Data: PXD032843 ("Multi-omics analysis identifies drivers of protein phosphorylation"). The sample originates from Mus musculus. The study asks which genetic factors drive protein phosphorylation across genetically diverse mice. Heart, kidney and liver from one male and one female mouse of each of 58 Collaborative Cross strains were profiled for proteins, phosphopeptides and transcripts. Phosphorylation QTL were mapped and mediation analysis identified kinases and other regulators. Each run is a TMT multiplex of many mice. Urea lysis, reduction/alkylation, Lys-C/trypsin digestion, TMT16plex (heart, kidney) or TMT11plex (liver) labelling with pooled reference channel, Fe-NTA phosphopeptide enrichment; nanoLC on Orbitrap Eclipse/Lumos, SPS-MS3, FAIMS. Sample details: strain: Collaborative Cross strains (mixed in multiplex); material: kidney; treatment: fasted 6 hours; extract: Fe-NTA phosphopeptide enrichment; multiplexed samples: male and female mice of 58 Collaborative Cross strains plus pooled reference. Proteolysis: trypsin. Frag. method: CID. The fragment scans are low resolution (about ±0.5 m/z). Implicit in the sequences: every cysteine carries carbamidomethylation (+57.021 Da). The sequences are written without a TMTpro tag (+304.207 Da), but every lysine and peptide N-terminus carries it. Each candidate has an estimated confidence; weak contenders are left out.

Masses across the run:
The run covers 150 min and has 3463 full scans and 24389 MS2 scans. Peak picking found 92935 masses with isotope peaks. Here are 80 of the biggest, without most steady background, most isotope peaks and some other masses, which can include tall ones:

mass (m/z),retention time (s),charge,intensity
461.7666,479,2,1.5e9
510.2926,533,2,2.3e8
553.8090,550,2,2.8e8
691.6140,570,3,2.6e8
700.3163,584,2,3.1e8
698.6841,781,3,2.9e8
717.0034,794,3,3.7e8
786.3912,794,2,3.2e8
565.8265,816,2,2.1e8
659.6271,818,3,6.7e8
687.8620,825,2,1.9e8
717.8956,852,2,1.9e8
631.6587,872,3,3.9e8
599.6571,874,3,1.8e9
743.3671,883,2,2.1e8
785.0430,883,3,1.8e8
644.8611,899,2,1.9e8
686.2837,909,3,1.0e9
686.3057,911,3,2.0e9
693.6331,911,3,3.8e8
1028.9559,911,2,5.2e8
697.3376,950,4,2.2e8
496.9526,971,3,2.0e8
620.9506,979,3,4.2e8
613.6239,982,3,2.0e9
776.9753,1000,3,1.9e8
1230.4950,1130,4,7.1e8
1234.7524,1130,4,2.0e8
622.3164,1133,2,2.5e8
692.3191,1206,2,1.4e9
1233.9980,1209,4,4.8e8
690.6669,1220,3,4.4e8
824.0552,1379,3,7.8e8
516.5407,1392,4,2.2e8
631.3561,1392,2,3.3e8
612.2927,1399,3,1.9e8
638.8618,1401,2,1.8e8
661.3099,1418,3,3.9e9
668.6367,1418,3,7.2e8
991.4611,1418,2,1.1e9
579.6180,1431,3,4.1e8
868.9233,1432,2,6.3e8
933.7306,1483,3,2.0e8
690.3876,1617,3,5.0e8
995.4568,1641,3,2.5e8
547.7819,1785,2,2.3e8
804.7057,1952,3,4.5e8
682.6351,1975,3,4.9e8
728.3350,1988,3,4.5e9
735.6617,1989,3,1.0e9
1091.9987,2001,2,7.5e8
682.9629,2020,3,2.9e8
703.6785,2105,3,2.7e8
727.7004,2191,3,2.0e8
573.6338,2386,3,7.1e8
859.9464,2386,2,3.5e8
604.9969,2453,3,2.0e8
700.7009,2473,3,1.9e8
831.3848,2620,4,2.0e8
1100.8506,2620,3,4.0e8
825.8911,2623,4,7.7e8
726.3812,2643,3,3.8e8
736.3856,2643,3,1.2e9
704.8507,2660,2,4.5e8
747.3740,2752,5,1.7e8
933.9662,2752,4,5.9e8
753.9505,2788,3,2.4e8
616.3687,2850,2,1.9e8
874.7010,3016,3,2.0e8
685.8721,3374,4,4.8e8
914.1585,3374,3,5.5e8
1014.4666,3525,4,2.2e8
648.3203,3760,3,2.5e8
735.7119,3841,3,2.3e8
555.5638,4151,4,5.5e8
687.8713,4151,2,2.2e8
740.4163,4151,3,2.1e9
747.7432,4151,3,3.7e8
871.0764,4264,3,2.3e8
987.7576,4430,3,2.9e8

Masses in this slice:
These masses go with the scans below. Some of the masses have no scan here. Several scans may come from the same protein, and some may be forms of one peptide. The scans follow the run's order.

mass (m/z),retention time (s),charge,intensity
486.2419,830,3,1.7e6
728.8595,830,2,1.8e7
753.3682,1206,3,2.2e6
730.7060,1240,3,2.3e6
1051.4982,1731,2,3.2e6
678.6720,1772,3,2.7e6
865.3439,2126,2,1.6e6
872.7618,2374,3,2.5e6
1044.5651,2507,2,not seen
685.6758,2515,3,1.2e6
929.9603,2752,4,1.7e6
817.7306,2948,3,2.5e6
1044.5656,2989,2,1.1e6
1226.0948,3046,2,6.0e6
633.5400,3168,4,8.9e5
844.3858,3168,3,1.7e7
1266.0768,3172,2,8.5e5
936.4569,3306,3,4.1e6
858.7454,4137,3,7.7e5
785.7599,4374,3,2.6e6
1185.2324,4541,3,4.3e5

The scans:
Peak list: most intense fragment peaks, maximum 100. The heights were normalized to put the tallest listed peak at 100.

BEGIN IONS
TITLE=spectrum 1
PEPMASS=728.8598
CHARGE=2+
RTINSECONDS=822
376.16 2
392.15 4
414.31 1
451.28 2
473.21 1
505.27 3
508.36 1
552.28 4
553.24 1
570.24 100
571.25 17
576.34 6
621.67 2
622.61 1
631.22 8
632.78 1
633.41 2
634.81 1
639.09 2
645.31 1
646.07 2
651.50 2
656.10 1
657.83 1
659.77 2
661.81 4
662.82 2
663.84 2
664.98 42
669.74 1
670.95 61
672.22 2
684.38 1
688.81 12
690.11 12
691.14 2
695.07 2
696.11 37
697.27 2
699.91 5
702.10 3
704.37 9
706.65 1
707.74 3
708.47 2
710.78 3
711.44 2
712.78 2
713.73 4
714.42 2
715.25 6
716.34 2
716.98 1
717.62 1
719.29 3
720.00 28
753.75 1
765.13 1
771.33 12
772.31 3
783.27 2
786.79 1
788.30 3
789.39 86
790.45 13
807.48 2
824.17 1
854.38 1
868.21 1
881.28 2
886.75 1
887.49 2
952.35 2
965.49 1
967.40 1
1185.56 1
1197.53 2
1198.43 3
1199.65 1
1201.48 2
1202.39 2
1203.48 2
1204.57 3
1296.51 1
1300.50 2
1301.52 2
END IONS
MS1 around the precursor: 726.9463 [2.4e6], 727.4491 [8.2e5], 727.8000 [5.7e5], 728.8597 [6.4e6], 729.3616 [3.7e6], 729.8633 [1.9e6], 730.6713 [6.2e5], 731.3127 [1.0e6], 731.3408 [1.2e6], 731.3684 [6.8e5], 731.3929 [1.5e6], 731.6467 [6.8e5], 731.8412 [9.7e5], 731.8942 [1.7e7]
Interpreted peaks: 570.24 (y6), 392.15 (b1 +S), 505.27 (b2 +L), 576.34 (b3 +A), 633.41 (b4 +G), 887.49 (b6 +SS[Phospho]), 552.28 (y6-H2O), 719.29 (y7-H2O), 783.27 (y9-H3PO4), 854.38 (y10-H3PO4), 967.40 (y11-H3PO4), 789.39 (b6-H3PO4), 720.00 (precursor-H2O(2+)), 571.25 (y6 iso1), 790.45 (b6-H3PO4 iso1)
Candidate peptides: {"SLAGSS[Phospho]PPGSGR": "probable, 95%"}

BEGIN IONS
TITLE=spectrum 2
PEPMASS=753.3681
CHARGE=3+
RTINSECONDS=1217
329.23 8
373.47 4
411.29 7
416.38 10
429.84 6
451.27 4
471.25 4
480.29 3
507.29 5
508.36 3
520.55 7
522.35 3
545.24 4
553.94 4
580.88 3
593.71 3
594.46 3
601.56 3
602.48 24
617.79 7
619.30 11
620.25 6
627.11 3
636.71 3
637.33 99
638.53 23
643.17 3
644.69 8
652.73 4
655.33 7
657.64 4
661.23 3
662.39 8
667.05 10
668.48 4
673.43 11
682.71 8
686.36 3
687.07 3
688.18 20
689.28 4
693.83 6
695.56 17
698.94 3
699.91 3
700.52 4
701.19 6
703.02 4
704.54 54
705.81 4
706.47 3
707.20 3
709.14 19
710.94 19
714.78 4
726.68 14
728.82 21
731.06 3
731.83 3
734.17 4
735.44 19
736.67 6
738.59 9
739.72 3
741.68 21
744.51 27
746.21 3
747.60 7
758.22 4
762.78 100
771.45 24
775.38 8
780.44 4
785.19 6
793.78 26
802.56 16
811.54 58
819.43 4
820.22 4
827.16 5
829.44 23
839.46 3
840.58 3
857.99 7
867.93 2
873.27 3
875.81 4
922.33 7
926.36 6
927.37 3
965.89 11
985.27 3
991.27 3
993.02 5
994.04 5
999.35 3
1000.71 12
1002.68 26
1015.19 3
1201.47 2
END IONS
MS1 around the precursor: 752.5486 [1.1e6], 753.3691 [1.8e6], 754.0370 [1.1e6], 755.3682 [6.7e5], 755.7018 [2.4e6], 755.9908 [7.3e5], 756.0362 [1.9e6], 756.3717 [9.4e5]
Interpreted peaks: 411.29 (y3 +HVR), 637.33 (y5 +PE), 839.46 (y7 +SD), 926.36 (y8 +S), 1201.47 (y10 +FQ), 667.05 (b8(2+)), 811.54 (b11(2+) +SSD), 695.56 (b15(3+)), 619.30 (y5-H2O), 735.44 (y6-NH3), 704.54 (b10-H3PO4(2+)), 762.78 (b11-H3PO4(2+)), 802.56 (b11-H2O(2+)), 927.37 (y8 iso1)
Candidate peptides: {"RQS[Phospho]SLTFQSSDPEHVR": "uncertain, 50%", "RQSS[Phospho]LTFQSSDPEHVR": "uncertain, 40%", "RQSSLT[Phospho]FQSSDPEHVR": "outside chance, 10%"}
These differ only in where the modification sits.

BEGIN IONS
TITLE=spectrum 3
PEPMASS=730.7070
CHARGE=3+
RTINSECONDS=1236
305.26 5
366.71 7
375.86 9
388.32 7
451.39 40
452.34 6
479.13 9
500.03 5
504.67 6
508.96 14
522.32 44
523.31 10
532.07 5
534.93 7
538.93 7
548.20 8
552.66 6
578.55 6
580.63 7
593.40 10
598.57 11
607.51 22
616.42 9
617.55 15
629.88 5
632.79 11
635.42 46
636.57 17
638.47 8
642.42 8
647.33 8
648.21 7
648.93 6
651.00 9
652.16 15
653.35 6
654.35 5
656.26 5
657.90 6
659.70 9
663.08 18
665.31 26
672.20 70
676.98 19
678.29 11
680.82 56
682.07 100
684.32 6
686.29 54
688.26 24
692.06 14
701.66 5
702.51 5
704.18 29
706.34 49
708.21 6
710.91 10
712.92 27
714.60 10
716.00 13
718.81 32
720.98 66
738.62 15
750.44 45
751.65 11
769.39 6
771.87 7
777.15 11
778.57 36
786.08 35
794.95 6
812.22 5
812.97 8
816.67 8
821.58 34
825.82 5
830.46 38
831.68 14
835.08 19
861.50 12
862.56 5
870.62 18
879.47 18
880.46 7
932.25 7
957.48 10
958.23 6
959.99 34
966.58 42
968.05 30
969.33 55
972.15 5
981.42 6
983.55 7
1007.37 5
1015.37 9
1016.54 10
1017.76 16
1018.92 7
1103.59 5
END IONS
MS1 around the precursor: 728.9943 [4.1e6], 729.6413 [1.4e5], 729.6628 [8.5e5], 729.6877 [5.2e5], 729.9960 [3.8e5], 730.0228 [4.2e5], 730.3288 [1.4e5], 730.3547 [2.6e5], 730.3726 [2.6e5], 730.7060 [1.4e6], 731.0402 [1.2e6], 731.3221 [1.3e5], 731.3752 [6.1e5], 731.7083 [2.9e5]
Interpreted peaks: 451.39 (y1 +K), 522.32 (y2 +A), 635.42 (y3 +L), 750.44 (y4 +D), 375.86 (y4(2+)), 879.47 (y5 +E), 1016.54 (y6 +H), 508.96 (y6(2+)), 1103.59 (y7 +S), 680.82 (y10(2+) +GSL), 738.62 (y11(2+) +D), 830.46 (b4), 656.26 (b9(2+)), 720.98 (b10(2+) +E), 778.57 (b11(2+) +D), 835.08 (b12(2+) +L), 870.62 (b13(2+) +A), 366.71 (b4-H3PO4(2+)), 538.93 (b8-H3PO4(2+)), 607.51 (b9-H3PO4(2+)), 786.08 (b12-H3PO4(2+)), 821.58 (b13-H3PO4(2+)), 861.50 (y5-H2O or b13-H2O(2+)), 452.34 (y1 iso1), 523.31 (y2 iso1), 636.57 (y3 iso1), 880.46 (y5 iso1)
Candidate peptides: {"RS[Phospho]SDGSLSHEDLAK": "favoured, 80%", "RSS[Phospho]DGSLSHEDLAK": "outside chance, 20%"}
These differ only in where the modification sits.

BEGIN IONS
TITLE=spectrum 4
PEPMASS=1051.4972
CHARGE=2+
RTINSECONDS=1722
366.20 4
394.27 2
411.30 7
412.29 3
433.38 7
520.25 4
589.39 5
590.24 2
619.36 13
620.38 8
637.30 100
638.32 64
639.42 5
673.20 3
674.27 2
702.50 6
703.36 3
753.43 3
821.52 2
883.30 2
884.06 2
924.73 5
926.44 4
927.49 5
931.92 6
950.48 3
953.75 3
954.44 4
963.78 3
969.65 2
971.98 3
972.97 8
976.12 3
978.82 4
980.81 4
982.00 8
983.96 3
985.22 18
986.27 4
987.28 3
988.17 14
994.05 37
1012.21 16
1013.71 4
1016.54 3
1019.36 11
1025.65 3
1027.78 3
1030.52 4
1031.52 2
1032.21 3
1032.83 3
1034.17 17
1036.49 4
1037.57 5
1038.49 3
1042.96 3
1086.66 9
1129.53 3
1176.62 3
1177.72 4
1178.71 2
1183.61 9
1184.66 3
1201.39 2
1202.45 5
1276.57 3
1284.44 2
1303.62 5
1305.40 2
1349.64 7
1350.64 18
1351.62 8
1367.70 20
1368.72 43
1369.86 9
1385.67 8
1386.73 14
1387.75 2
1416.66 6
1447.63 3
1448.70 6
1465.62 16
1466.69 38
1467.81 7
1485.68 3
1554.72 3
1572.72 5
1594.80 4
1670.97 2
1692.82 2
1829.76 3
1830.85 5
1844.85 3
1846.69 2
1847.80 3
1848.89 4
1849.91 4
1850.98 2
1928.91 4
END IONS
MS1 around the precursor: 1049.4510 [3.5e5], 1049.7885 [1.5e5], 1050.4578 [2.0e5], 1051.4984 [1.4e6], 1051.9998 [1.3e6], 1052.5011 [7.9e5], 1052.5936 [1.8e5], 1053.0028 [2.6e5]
Interpreted peaks: 411.30 (y3 +HVR), 637.30 (y5 +PE), 926.44 (y8 +SSD), 433.38 (b1 +Q), 520.25 (b2 +S), 1176.62 (b7), 1350.64 (b9 +SS), 1465.62 (b10 +D), 394.27 (y3-NH3), 619.36 (y5-H2O), 821.52 (y7-H2O), 1036.49 (y9-H2O), 1183.61 (y10-H2O), 1284.44 (y11-H3PO4), 589.39 (b3-H2O), 702.50 (b4-H2O), 883.30 (b5-H2O), 950.48 (b6-H3PO4), 1030.52 (b6-H2O), 1367.70 (b10-H3PO4), 1447.63 (b10-H2O), 1448.70 (b10-NH3), 1829.76 (b14-H3PO4), 1351.62 (b9 iso1)
Candidate peptides: {"QSSLT[Phospho]FQSSDPEHVR": "uncertain, 55%", "QSS[Phospho]LTFQSSDPEHVR": "uncertain, 40%", "QS[Phospho]SLTFQSSDPEHVR": "outside chance, 5%"}
These differ only in where the modification sits.

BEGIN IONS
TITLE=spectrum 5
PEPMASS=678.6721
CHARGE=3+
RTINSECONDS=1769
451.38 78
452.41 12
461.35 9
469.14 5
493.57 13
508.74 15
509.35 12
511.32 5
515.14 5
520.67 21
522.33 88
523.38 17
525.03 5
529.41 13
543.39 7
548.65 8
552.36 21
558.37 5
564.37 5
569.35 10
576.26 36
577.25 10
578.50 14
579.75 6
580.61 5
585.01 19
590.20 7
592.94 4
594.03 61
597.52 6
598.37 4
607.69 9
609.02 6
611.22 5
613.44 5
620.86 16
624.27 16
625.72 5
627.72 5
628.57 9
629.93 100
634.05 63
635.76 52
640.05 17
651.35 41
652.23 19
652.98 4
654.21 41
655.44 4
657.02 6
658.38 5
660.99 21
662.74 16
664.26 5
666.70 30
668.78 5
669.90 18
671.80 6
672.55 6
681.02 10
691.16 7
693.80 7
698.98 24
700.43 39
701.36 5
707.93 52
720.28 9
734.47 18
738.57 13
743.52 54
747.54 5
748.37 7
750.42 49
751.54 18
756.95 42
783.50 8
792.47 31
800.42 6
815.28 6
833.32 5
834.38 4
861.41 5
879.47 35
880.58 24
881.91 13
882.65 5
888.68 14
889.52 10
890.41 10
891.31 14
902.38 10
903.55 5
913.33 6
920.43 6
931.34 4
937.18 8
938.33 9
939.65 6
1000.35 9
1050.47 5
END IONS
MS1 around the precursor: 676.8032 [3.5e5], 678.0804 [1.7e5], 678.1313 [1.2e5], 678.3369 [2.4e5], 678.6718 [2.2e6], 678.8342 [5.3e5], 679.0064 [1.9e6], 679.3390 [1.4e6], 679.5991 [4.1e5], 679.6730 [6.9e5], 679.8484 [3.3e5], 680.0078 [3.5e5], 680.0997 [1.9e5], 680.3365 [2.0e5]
Interpreted peaks: 451.38 (y1 +K), 522.33 (y2 +A), 750.42 (y4 +DL), 879.47 (y5 +E), 508.74 (y6(2+) +H), 552.36 (y7(2+) +S), 681.02 (y10(2+) +GSL), 738.57 (y11(2+) +D), 931.34 (b6), 578.50 (b8(2+) +SH), 700.43 (b10(2+) +ED), 756.95 (b11(2+) +L), 792.47 (b12(2+) +A), 576.26 (b3-H3PO4), 720.28 (b5-H3PO4), 920.43 (b7-H3PO4), 529.41 (b8-H3PO4(2+)), 569.35 (b8-H2O(2+)), 594.03 (b9-H3PO4(2+)), 651.35 (b10-H3PO4(2+)), 707.93 (b11-H3PO4(2+)), 743.52 (b12-H3PO4(2+)), 452.41 (y1 iso1), 523.38 (y2 iso1), 577.25 (b3-H3PO4 iso1), 751.54 (y4 iso1), 880.58 (y5 iso1)
Candidate peptides: {"SS[Phospho]DGSLSHEDLAK": "uncertain, 60%", "S[Phospho]SDGSLSHEDLAK": "outside chance, 35%"}
These differ only in where the modification sits.

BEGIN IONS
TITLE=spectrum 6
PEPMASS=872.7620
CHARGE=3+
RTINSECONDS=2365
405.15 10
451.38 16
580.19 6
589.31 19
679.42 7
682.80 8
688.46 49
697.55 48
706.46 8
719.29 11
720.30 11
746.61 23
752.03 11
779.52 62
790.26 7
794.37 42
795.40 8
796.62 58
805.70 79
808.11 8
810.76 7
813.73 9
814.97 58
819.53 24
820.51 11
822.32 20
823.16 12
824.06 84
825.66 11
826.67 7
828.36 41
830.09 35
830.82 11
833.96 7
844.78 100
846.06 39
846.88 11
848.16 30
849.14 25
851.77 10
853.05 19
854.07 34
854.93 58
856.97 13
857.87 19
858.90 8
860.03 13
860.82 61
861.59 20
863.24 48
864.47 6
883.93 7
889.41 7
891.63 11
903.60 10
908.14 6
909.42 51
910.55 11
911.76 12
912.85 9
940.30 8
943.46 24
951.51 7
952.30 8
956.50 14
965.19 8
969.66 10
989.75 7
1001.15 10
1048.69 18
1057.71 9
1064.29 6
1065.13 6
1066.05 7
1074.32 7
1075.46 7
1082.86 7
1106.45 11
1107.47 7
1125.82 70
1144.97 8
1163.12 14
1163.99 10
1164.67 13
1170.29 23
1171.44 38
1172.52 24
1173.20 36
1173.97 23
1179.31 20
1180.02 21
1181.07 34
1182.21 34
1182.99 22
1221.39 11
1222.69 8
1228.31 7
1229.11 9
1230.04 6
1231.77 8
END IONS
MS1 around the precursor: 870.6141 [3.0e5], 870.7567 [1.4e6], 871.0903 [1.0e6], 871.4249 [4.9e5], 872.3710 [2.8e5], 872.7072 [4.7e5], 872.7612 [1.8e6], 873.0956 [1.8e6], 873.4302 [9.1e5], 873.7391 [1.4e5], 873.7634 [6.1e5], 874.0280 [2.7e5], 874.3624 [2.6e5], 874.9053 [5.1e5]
Interpreted peaks: 405.15 (y3 +MVR), 589.31 (y5 +AI), 746.61 (y10(2+)), 969.66 (y14(2+)), 679.42 (b4), 794.37 (b5 +D), 909.42 (b6 +D), 779.52 (b9(2+) +TDK), 697.55 (y10-H3PO4(2+)), 863.24 (y13-H3PO4(2+)), 1064.29 (y17-H3PO4(2+)), 891.63 (b6-H2O), 857.87 (b11-H3PO4(2+)), 1001.15 (b14-H3PO4(2+)), 1057.71 (b15-H3PO4(2+)), 805.70 (y7 or y12-H3PO4(2+)), 795.40 (b5 iso1), 910.55 (b6 iso1)
Candidate peptides: {"STSVDDTDKSS[Phospho]SEAIMVR": "uncertain, 55%", "STSVDDTDKSSS[Phospho]EAIMVR": "outside chance, 25%", "STSVDDTDKS[Phospho]SSEAIMVR": "outside chance, 15%"}
These differ only in where the modification sits.

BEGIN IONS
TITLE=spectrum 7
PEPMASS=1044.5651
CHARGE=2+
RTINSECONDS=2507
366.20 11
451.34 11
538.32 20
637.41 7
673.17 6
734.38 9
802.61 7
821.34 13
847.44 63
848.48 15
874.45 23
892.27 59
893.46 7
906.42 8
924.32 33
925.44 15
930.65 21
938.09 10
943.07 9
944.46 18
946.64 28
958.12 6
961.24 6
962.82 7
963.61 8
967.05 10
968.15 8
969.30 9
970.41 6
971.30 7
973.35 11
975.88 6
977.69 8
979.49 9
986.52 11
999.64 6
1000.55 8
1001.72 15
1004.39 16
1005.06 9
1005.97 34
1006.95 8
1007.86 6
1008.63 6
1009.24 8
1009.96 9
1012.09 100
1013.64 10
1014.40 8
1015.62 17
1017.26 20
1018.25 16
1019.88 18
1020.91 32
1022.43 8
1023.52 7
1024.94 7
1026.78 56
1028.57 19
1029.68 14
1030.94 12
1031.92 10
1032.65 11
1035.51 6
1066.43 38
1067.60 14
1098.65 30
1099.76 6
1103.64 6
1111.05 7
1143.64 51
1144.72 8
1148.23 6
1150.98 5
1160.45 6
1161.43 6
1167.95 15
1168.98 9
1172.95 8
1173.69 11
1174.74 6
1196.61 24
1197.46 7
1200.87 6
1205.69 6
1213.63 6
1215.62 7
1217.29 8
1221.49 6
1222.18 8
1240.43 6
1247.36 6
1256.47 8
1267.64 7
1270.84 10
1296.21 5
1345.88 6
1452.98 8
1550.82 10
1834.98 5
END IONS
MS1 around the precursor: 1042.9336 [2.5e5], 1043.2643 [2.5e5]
Interpreted peaks: 451.34 (y1 +K), 538.32 (y2 +S), 637.41 (y3 +V), 847.44 (y5 +PL), 1028.57 (y6 +T[Phospho]), 1196.61 (y8 +PA), 1267.64 (y9 +A), 734.38 (b4), 821.34 (b5 +S), 892.27 (b6 +A), 1550.82 (b12), 930.65 (y6-H3PO4), 1001.72 (y7-H3PO4), 1098.65 (y8-H3PO4), 874.45 (b6-H2O), 1143.64 (b9-H3PO4), 1213.63 (a9), 1035.51 (precursor-H2O(2+)), 848.48 (y5 iso1), 893.46 (b6 iso1), 1029.68 (y6 iso1), 1099.76 (y8-H3PO4 iso1), 1144.72 (b9-H3PO4 iso1), 1197.46 (y8 iso1)
Candidate peptides: {"EQTASAPAT[Phospho]PLVSK": "secure, 99%"}

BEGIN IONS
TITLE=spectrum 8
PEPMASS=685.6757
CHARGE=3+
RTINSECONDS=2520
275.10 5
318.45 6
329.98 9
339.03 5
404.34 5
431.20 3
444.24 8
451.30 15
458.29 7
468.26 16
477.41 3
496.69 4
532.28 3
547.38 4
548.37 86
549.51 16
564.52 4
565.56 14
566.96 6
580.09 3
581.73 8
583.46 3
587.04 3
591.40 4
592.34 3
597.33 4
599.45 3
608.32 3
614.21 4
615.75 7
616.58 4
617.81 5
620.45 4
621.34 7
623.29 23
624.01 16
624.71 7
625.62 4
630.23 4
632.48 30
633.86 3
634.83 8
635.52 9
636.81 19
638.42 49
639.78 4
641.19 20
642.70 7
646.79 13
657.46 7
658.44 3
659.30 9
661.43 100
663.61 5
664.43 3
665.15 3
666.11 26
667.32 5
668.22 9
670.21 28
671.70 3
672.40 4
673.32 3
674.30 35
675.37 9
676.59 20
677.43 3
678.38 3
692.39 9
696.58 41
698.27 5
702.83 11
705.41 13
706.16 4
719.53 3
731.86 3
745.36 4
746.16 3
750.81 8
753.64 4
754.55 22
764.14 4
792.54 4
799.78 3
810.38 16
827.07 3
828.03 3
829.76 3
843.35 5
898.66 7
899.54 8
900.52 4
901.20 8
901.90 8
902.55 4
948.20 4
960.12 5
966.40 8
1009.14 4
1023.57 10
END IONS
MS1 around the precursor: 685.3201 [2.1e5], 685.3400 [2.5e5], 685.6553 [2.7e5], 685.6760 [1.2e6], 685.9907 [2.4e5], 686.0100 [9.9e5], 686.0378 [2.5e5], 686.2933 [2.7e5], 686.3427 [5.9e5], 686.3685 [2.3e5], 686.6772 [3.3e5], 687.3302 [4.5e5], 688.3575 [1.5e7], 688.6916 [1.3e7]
Interpreted peaks: 451.30 (y1 +K), 548.37 (y2 +P), 676.59 (y3 +Q), 623.29 (y8(2+)), 810.38 (b5), 581.73 (b8(2+) +SS[Phospho]P), 754.55 (b11(2+) +SMQ), 659.30 (y3-NH3), 661.43 (b4-H2O), 966.40 (b7-H3PO4), 641.19 (b10-H3PO4(2+)), 705.41 (b11-H3PO4(2+)), 549.51 (y2 iso1), 677.43 (y3 iso1)
Candidate peptides: {"VTSSMSS[Phospho]PSMQPK": "favoured, 80%", "VTSSMS[Phospho]SPSMQPK": "outside chance, 10%", "VTSSMSSPS[Phospho]MQPK": "outside chance, 5%"}
These differ only in where the modification sits.

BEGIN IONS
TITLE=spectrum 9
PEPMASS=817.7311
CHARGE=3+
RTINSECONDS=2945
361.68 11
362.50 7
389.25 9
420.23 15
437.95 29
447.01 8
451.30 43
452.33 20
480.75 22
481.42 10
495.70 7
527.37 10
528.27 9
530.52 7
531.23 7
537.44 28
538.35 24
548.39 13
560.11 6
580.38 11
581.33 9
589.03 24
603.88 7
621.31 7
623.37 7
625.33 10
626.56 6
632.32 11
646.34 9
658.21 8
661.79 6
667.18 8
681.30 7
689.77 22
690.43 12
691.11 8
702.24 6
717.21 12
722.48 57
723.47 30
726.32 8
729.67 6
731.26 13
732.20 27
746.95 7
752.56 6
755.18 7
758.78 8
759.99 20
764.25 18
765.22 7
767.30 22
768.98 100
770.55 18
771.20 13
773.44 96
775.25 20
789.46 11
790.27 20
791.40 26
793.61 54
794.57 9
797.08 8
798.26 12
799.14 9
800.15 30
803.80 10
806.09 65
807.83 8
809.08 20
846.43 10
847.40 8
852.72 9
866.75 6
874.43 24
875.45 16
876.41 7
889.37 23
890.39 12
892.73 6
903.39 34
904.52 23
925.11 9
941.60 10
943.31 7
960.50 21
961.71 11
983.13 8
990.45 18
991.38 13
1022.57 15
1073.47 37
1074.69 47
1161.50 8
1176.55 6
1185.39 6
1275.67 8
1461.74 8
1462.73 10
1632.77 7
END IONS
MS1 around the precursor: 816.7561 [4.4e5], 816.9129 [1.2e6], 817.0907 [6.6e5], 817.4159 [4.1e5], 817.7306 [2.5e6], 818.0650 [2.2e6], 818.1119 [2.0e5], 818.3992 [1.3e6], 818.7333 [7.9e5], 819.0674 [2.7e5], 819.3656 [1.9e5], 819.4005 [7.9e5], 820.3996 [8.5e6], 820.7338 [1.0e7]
Interpreted peaks: 451.30 (y1 +K), 538.35 (y2 +S), 625.33 (y3 +S), 722.48 (y4 +P), 361.68 (y4(2+)), 889.37 (y5 +S[Phospho]), 990.45 (y6 +T), 495.70 (y6(2+)), 1176.55 (y8 +GE), 646.34 (y9(2+) +D), 689.77 (y10(2+) +S), 420.23 (b1 +D), 632.32 (b3 +PD), 790.27 (b5 +SA), 903.39 (b6 +L), 960.50 (b7 +G), 1073.47 (b8 +I), 1275.67 (b10 +SD), 1461.74 (b12 +GE), 731.26 (b12(2+)), 791.40 (y5-H3PO4), 726.32 (y12-H3PO4(2+)), 723.47 (y4 iso1), 890.39 (y5 iso1), 904.52 (b6 iso1), 991.38 (y6 iso1)
Candidate peptides: {"DPDSALGISDGETS[Phospho]PSSK": "probable, 95%"}

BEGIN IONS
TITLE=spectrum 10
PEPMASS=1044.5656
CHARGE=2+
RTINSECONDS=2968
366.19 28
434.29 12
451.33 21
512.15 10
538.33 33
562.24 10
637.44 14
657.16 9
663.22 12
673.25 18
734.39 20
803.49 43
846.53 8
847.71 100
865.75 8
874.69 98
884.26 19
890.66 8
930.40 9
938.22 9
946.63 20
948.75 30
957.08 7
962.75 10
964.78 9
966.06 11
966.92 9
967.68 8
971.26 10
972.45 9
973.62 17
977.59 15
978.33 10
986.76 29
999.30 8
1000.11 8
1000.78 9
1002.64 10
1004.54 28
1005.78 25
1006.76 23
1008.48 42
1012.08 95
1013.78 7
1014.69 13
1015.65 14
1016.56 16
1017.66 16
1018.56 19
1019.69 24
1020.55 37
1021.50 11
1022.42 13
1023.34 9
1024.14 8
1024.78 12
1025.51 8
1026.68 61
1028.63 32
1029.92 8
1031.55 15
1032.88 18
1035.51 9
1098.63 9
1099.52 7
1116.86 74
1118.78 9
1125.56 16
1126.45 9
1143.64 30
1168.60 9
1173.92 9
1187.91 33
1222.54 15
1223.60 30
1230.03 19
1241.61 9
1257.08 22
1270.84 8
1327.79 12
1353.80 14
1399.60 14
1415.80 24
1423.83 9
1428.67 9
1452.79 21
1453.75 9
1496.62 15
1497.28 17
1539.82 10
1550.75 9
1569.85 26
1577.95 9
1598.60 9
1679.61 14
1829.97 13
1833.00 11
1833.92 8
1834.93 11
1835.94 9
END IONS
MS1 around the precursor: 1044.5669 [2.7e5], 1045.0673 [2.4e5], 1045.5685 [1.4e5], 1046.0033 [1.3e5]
The same precursor as scan 7, but 8 min later. A modification may sit on another residue here, which would move the fragments between the two sites. The peaks in common include scan 7's b4, b12, y1, y2, y3 and y5.
Interpreted peaks: 451.33 (y1 +K), 538.33 (y2 +S), 637.44 (y3 +V), 847.71 (y5 +PL), 948.75 (y6 +T), 1019.69 (y7 +A), 1116.86 (y8 +P), 1187.91 (y9 +A), 434.29 (b1 +E), 734.39 (b4 +QTA), 1241.61 (b9), 1550.75 (b12 +PLV), 1327.79 (y11-H3PO4), 803.49 (b5-H3PO4), 874.69 (b6-H3PO4), 1143.64 (b9-H3PO4), 1223.60 (b9-H2O), 1353.80 (b11-H3PO4), 1452.79 (b12-H3PO4), 1539.82 (b13-H3PO4), 1453.75 (b12-H3PO4 iso1)
Candidate peptides: {"EQTAS[Phospho]APATPLVSK": "secure, 98%"}

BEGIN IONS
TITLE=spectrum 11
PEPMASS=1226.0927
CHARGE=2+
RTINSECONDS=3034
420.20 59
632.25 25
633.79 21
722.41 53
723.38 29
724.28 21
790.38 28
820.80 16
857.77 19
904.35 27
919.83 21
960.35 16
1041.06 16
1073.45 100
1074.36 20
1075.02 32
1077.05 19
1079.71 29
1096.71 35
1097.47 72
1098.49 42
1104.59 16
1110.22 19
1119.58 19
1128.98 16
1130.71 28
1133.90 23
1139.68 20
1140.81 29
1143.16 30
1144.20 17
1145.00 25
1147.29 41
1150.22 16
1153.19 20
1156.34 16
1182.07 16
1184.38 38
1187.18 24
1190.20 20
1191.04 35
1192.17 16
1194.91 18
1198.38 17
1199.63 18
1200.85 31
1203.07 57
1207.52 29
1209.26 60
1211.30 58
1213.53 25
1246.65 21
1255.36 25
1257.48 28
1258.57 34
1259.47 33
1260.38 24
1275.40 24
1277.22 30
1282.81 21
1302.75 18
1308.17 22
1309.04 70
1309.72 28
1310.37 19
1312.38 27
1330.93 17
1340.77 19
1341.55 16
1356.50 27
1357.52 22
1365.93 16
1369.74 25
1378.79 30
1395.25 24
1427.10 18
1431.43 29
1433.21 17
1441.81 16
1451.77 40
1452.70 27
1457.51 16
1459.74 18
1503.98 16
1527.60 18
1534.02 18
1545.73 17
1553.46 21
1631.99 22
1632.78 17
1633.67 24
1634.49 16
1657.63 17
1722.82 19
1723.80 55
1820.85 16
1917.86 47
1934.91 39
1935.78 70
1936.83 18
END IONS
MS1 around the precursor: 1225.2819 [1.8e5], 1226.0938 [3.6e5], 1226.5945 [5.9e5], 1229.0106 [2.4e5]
Interpreted peaks: 722.41 (y4), 1119.58 (y7 +ETS[Phospho]), 1934.91 (y16), 420.20 (b1 +D), 632.25 (b3 +PD), 790.38 (b5 +SA), 960.35 (b7 +LG), 1073.45 (b8 +I), 1917.86 (y16-NH3), 723.38 (y4 iso1), 1074.36 (b8 iso1)
Candidate peptides: {"DPDSALGISDGETS[Phospho]PSSK": "uncertain, 45%", "DPDSALGIS[Phospho]DGETSPSSK": "uncertain, 40%"}
These differ only in where the modification sits.

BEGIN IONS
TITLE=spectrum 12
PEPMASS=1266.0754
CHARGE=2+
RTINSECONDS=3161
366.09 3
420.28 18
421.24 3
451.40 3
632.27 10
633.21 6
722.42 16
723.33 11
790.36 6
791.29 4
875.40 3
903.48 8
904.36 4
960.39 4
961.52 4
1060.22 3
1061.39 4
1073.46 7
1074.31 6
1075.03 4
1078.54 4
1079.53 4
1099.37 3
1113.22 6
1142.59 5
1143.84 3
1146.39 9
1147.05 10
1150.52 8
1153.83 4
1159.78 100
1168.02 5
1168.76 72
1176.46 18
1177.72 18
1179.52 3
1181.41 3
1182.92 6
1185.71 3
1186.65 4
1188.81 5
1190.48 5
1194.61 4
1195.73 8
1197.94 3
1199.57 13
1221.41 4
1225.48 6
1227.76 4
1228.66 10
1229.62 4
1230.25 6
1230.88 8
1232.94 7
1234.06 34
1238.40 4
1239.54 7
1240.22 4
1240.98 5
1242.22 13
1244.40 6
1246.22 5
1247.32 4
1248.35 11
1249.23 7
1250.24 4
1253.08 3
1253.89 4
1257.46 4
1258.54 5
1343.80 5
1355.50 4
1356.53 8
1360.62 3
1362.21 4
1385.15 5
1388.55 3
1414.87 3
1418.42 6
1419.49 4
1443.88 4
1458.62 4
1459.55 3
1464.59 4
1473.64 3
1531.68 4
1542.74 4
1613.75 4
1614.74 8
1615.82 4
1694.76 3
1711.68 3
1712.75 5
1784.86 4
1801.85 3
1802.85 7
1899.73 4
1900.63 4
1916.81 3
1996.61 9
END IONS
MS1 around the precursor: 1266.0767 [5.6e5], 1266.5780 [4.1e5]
Against scan 9, this peptide measures about 79.96 Da heavier. Recurring here: scan 9's b1, b3, b5, b6, b7, y1, y4 and y8. Moved by the same mass: scan 9's b10 to 1355.50.
Interpreted peaks: 451.40 (y1 +K), 722.42 (y4 +PSS), 1176.46 (y8), 1458.62 (y10 +S[Phospho]D), 1899.73 (y15), 420.28 (b1 +D), 632.27 (b3 +PD), 790.36 (b5 +SA), 903.48 (b6 +L), 960.39 (b7 +G), 1355.50 (b10 +IS[Phospho]D), 1078.54 (y8-H3PO4), 1360.62 (y10-H3PO4), 1473.64 (y11-H3PO4), 1801.85 (y15-H3PO4), 1916.81 (y16-H3PO4), 1142.59 (b9-H3PO4), 1711.68 (b14-H3PO4), 875.40 (a6), 1614.74 (a13), 421.24 (b1 iso1), 904.36 (b6 iso1), 1459.55 (y10 iso1), 1900.63 (y15 iso1)
Candidate peptides: {"DPDSALGIS[Phospho]DGETS[Phospho]PSSK": "probable, 95%"}

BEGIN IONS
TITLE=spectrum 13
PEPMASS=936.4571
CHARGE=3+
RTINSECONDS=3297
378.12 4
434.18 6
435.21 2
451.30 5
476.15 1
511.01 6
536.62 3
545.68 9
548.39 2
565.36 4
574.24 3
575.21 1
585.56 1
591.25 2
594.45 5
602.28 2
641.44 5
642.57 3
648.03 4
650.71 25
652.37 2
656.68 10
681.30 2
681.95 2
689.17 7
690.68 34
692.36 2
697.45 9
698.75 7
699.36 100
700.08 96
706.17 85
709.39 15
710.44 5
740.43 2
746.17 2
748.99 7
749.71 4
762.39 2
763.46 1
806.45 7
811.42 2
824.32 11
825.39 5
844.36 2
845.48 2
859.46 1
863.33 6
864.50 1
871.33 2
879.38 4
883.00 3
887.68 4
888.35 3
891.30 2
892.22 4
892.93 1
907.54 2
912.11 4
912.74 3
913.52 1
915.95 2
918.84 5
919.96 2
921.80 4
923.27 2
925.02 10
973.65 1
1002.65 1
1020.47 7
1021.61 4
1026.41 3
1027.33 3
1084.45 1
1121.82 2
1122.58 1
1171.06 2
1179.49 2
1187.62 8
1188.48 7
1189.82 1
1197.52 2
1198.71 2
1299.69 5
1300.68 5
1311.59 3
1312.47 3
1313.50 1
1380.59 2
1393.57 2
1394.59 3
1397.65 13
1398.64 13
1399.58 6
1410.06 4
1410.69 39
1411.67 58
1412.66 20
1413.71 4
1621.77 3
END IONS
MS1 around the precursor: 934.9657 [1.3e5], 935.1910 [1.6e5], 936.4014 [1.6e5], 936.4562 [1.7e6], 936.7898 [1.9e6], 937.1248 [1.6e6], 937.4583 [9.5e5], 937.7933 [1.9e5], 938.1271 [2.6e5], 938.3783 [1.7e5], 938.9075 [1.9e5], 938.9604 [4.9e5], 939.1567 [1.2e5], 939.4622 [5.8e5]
Interpreted peaks: 451.30 (y1 +K), 565.36 (y2 +N), 652.37 (y3 +S), 709.39 (y4 +G), 824.32 (y5 +D), 1020.47 (y7 +PV), 1300.68 (y9 +LS[Phospho]), 1397.65 (y10 +P), 699.36 (y10(2+)), 748.99 (y11(2+) +V), 434.18 (b1 +E), 602.28 (b3 +PA), 762.39 (b4 +C), 863.33 (b5 +T), 1026.41 (b6 +Y), 1311.59 (b9 +GNN), 1410.69 (b10 +V), 706.17 (b10(2+)), 545.68 (y8-H3PO4(2+)), 1299.69 (y10-H3PO4), 700.08 (y11-H3PO4(2+)), 574.24 (a3), 650.71 (y9(2+) or y10-H3PO4(2+)), 435.21 (b1 iso1), 710.44 (y4 iso1), 825.39 (y5 iso1), 864.50 (b5 iso1), 1021.61 (y7 iso1), 1312.47 (b9 iso1), 1398.64 (y10 iso1)
Candidate peptides: {"EPACTYGNNVPLS[Phospho]PVDGSNK": "secure, 99%"}

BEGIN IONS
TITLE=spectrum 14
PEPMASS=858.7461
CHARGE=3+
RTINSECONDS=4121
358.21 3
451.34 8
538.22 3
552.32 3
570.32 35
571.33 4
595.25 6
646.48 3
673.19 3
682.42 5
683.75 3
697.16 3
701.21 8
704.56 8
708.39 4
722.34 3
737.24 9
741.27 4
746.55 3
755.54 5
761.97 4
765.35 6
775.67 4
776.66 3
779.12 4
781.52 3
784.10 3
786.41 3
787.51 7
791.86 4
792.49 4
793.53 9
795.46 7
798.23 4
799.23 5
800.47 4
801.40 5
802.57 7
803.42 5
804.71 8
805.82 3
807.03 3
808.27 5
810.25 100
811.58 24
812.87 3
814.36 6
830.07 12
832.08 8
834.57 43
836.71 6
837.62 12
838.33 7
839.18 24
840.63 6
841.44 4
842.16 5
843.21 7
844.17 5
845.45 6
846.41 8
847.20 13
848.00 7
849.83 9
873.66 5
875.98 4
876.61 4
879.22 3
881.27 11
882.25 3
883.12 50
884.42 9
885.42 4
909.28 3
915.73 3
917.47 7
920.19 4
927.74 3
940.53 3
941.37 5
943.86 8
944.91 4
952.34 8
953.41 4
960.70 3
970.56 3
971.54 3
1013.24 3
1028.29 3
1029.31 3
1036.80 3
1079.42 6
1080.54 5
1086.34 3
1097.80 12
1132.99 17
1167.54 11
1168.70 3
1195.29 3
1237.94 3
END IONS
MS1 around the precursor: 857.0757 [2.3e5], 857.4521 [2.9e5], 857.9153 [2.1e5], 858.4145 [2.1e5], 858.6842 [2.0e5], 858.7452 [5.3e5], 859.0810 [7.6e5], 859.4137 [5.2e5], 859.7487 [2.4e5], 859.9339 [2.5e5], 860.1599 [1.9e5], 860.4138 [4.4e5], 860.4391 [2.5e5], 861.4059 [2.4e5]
Interpreted peaks: 570.32 (y6), 737.24 (y7 +S[Phospho]), 881.27 (y9 +GS), 952.34 (y10 +A), 704.56 (y15(2+)), 834.57 (y17(2+) +PY), 883.12 (y18(2+) +P), 810.25 (b5), 1167.54 (b8 +PPY), 847.20 (b14(2+)), 882.25 (y9 iso1), 953.41 (y10 iso1), 1168.70 (b8 iso1)
Candidate peptides: {"SMSSIPPYPASSLAGSS[Phospho]PPGSGR": "probable, 85%"}

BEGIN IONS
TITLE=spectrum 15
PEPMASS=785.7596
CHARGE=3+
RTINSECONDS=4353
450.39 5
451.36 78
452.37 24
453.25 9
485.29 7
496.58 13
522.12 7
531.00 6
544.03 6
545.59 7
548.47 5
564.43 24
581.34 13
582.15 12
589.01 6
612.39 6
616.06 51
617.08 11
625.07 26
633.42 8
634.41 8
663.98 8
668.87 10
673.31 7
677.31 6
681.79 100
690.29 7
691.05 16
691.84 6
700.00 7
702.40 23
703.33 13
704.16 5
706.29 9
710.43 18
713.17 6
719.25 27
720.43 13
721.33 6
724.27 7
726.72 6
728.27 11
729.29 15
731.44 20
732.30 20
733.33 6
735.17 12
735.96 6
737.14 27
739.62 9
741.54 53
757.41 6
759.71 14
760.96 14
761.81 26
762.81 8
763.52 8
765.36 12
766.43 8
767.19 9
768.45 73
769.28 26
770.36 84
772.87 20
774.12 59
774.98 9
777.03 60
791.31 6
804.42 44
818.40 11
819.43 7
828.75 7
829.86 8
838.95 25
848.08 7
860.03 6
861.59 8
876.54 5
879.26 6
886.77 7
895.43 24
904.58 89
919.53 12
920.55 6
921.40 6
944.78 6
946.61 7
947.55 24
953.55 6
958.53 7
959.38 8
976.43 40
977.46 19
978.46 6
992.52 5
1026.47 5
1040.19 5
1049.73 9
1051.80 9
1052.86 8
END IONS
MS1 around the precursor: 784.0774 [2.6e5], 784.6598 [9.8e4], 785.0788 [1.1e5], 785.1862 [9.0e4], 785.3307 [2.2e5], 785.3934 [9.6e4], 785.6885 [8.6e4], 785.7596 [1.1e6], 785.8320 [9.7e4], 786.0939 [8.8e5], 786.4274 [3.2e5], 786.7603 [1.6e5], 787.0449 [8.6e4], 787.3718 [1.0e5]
Interpreted peaks: 451.36 (y1 +K), 564.43 (y2 +L), 731.44 (y3 +S[Phospho]), 818.40 (y4 +S), 919.53 (y5 +T), 976.43 (y6 +G), 904.58 (b6), 633.42 (y3-H3PO4), 958.53 (y6-H2O), 452.37 (y1 iso1), 819.43 (y4 iso1), 920.55 (y5 iso1), 977.46 (y6 iso1)
Candidate peptides: {"TGSLQLSSTSIGTSS[Phospho]LK": "favoured, 80%", "TGSLQLSSTSIGTS[Phospho]SLK": "outside chance, 20%"}
These differ only in where the modification sits.

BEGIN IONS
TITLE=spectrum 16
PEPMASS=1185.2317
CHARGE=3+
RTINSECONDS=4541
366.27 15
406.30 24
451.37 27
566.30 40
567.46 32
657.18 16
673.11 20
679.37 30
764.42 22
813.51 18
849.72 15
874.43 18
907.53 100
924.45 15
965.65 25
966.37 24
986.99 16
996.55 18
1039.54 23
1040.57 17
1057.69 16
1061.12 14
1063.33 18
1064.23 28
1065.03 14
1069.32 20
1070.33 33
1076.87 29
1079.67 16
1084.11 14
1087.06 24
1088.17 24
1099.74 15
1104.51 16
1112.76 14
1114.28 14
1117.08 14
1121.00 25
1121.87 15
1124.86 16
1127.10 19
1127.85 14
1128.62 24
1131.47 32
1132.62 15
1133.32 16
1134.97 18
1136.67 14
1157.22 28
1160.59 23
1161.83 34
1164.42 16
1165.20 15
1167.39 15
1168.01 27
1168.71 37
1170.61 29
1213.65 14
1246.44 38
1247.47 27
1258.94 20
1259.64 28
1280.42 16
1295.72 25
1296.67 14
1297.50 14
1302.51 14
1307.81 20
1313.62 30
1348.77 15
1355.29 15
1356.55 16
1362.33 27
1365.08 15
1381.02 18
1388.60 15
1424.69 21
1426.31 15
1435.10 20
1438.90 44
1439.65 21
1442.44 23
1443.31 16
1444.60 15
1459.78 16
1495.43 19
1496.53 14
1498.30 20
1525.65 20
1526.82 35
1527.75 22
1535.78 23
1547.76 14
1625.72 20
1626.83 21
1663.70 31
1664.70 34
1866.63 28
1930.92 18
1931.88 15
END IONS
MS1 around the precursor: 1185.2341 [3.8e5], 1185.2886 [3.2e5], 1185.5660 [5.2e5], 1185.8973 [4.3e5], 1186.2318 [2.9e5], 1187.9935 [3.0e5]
Interpreted peaks: 451.37 (y1 +K), 566.30 (y2 +D), 679.37 (y3 +I), 924.45 (y5 +NM), 1039.54 (y6 +D), 1167.39 (y7 +Q), 1295.72 (y8 +Q), 1424.69 (y9 +E), 1525.65 (y10 +T), 764.42 (b5), 1131.47 (b8 +S[Phospho]AE), 1246.44 (b9 +D), 1442.44 (b11 +PV), 965.65 (b16(2+)), 1547.76 (y26-H3PO4(2+)), 1930.92 (b17-H3PO4), 1439.65 (y23(2+) or y24-H3PO4(2+)), 1040.57 (y6 iso1), 1132.62 (b8 iso1), 1247.47 (b9 iso1), 1296.67 (y8 iso1), 1443.31 (b11 iso1), 1931.88 (b17-H3PO4 iso1)
Candidate peptides: {"GTDVSS[Phospho]AEDPVESTAVVTEQQDNMIDK": "favoured, 65%", "GTDVS[Phospho]SAEDPVESTAVVTEQQDNMIDK": "outside chance, 25%", "GT[Phospho]DVSSAEDPVESTAVVTEQQDNMIDK": "outside chance, 5%"}
These differ only in where the modification sits.

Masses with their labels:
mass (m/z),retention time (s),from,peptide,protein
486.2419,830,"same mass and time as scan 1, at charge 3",SLAGSS[Phospho]PPGSGR,Ppfia1
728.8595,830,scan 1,SLAGSS[Phospho]PPGSGR,Ppfia1
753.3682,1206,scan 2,RQS[Phospho]SLTFQSSDPEHVR (site uncertain),Cobll1
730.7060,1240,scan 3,RS[Phospho]SDGSLSHEDLAK (site uncertain),Ppfia1
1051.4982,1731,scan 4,QSSLT[Phospho]FQSSDPEHVR (site uncertain),Cobll1
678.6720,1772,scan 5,SS[Phospho]DGSLSHEDLAK (site uncertain),Ppfia1
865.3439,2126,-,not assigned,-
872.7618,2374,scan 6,STSVDDTDKSS[Phospho]SEAIMVR (site uncertain),Cobll1
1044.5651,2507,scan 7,EQTASAPAT[Phospho]PLVSK,Cobll1
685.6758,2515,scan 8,VTSSMSS[Phospho]PSMQPK (site uncertain),Ppfia1
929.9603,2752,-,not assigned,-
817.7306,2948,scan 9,DPDSALGISDGETS[Phospho]PSSK,Cobll1
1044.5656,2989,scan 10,EQTAS[Phospho]APATPLVSK,Cobll1
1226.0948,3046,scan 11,DPDSALGISDGETS[Phospho]PSSK (site uncertain),Cobll1
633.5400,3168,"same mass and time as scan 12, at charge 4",DPDSALGIS[Phospho]DGETS[Phospho]PSSK,Cobll1
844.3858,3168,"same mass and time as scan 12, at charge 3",DPDSALGIS[Phospho]DGETS[Phospho]PSSK,Cobll1
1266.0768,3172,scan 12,DPDSALGIS[Phospho]DGETS[Phospho]PSSK,Cobll1
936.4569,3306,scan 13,EPACTYGNNVPLS[Phospho]PVDGSNK,Cobll1
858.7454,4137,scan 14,SMSSIPPYPASSLAGSS[Phospho]PPGSGR,Ppfia1
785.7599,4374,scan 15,TGSLQLSSTSIGTSS[Phospho]LK (site uncertain),Cobll1
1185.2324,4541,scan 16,GTDVSS[Phospho]AEDPVESTAVVTEQQDNMIDK (site uncertain),Cobll1

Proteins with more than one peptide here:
- Scans 1, 3, 5, 8 and 14: 5 peptides of Liprin-alpha 1 (Ppfia1, B8QI33). These scans cover residues 237-250, 701-723 and 1231-1243 of its 1267 residues.
- Scans 2, 4, 6, 7, 9, 10, 11, 12, 13, 15 and 16: 8 peptides of Cordon-bleu protein-like 1 (Cobll1, Q3UMF0). These scans cover residues 74-100, 296-309, 364-398, 538-555, 758-777 and 1212-1227 of its 1273 residues.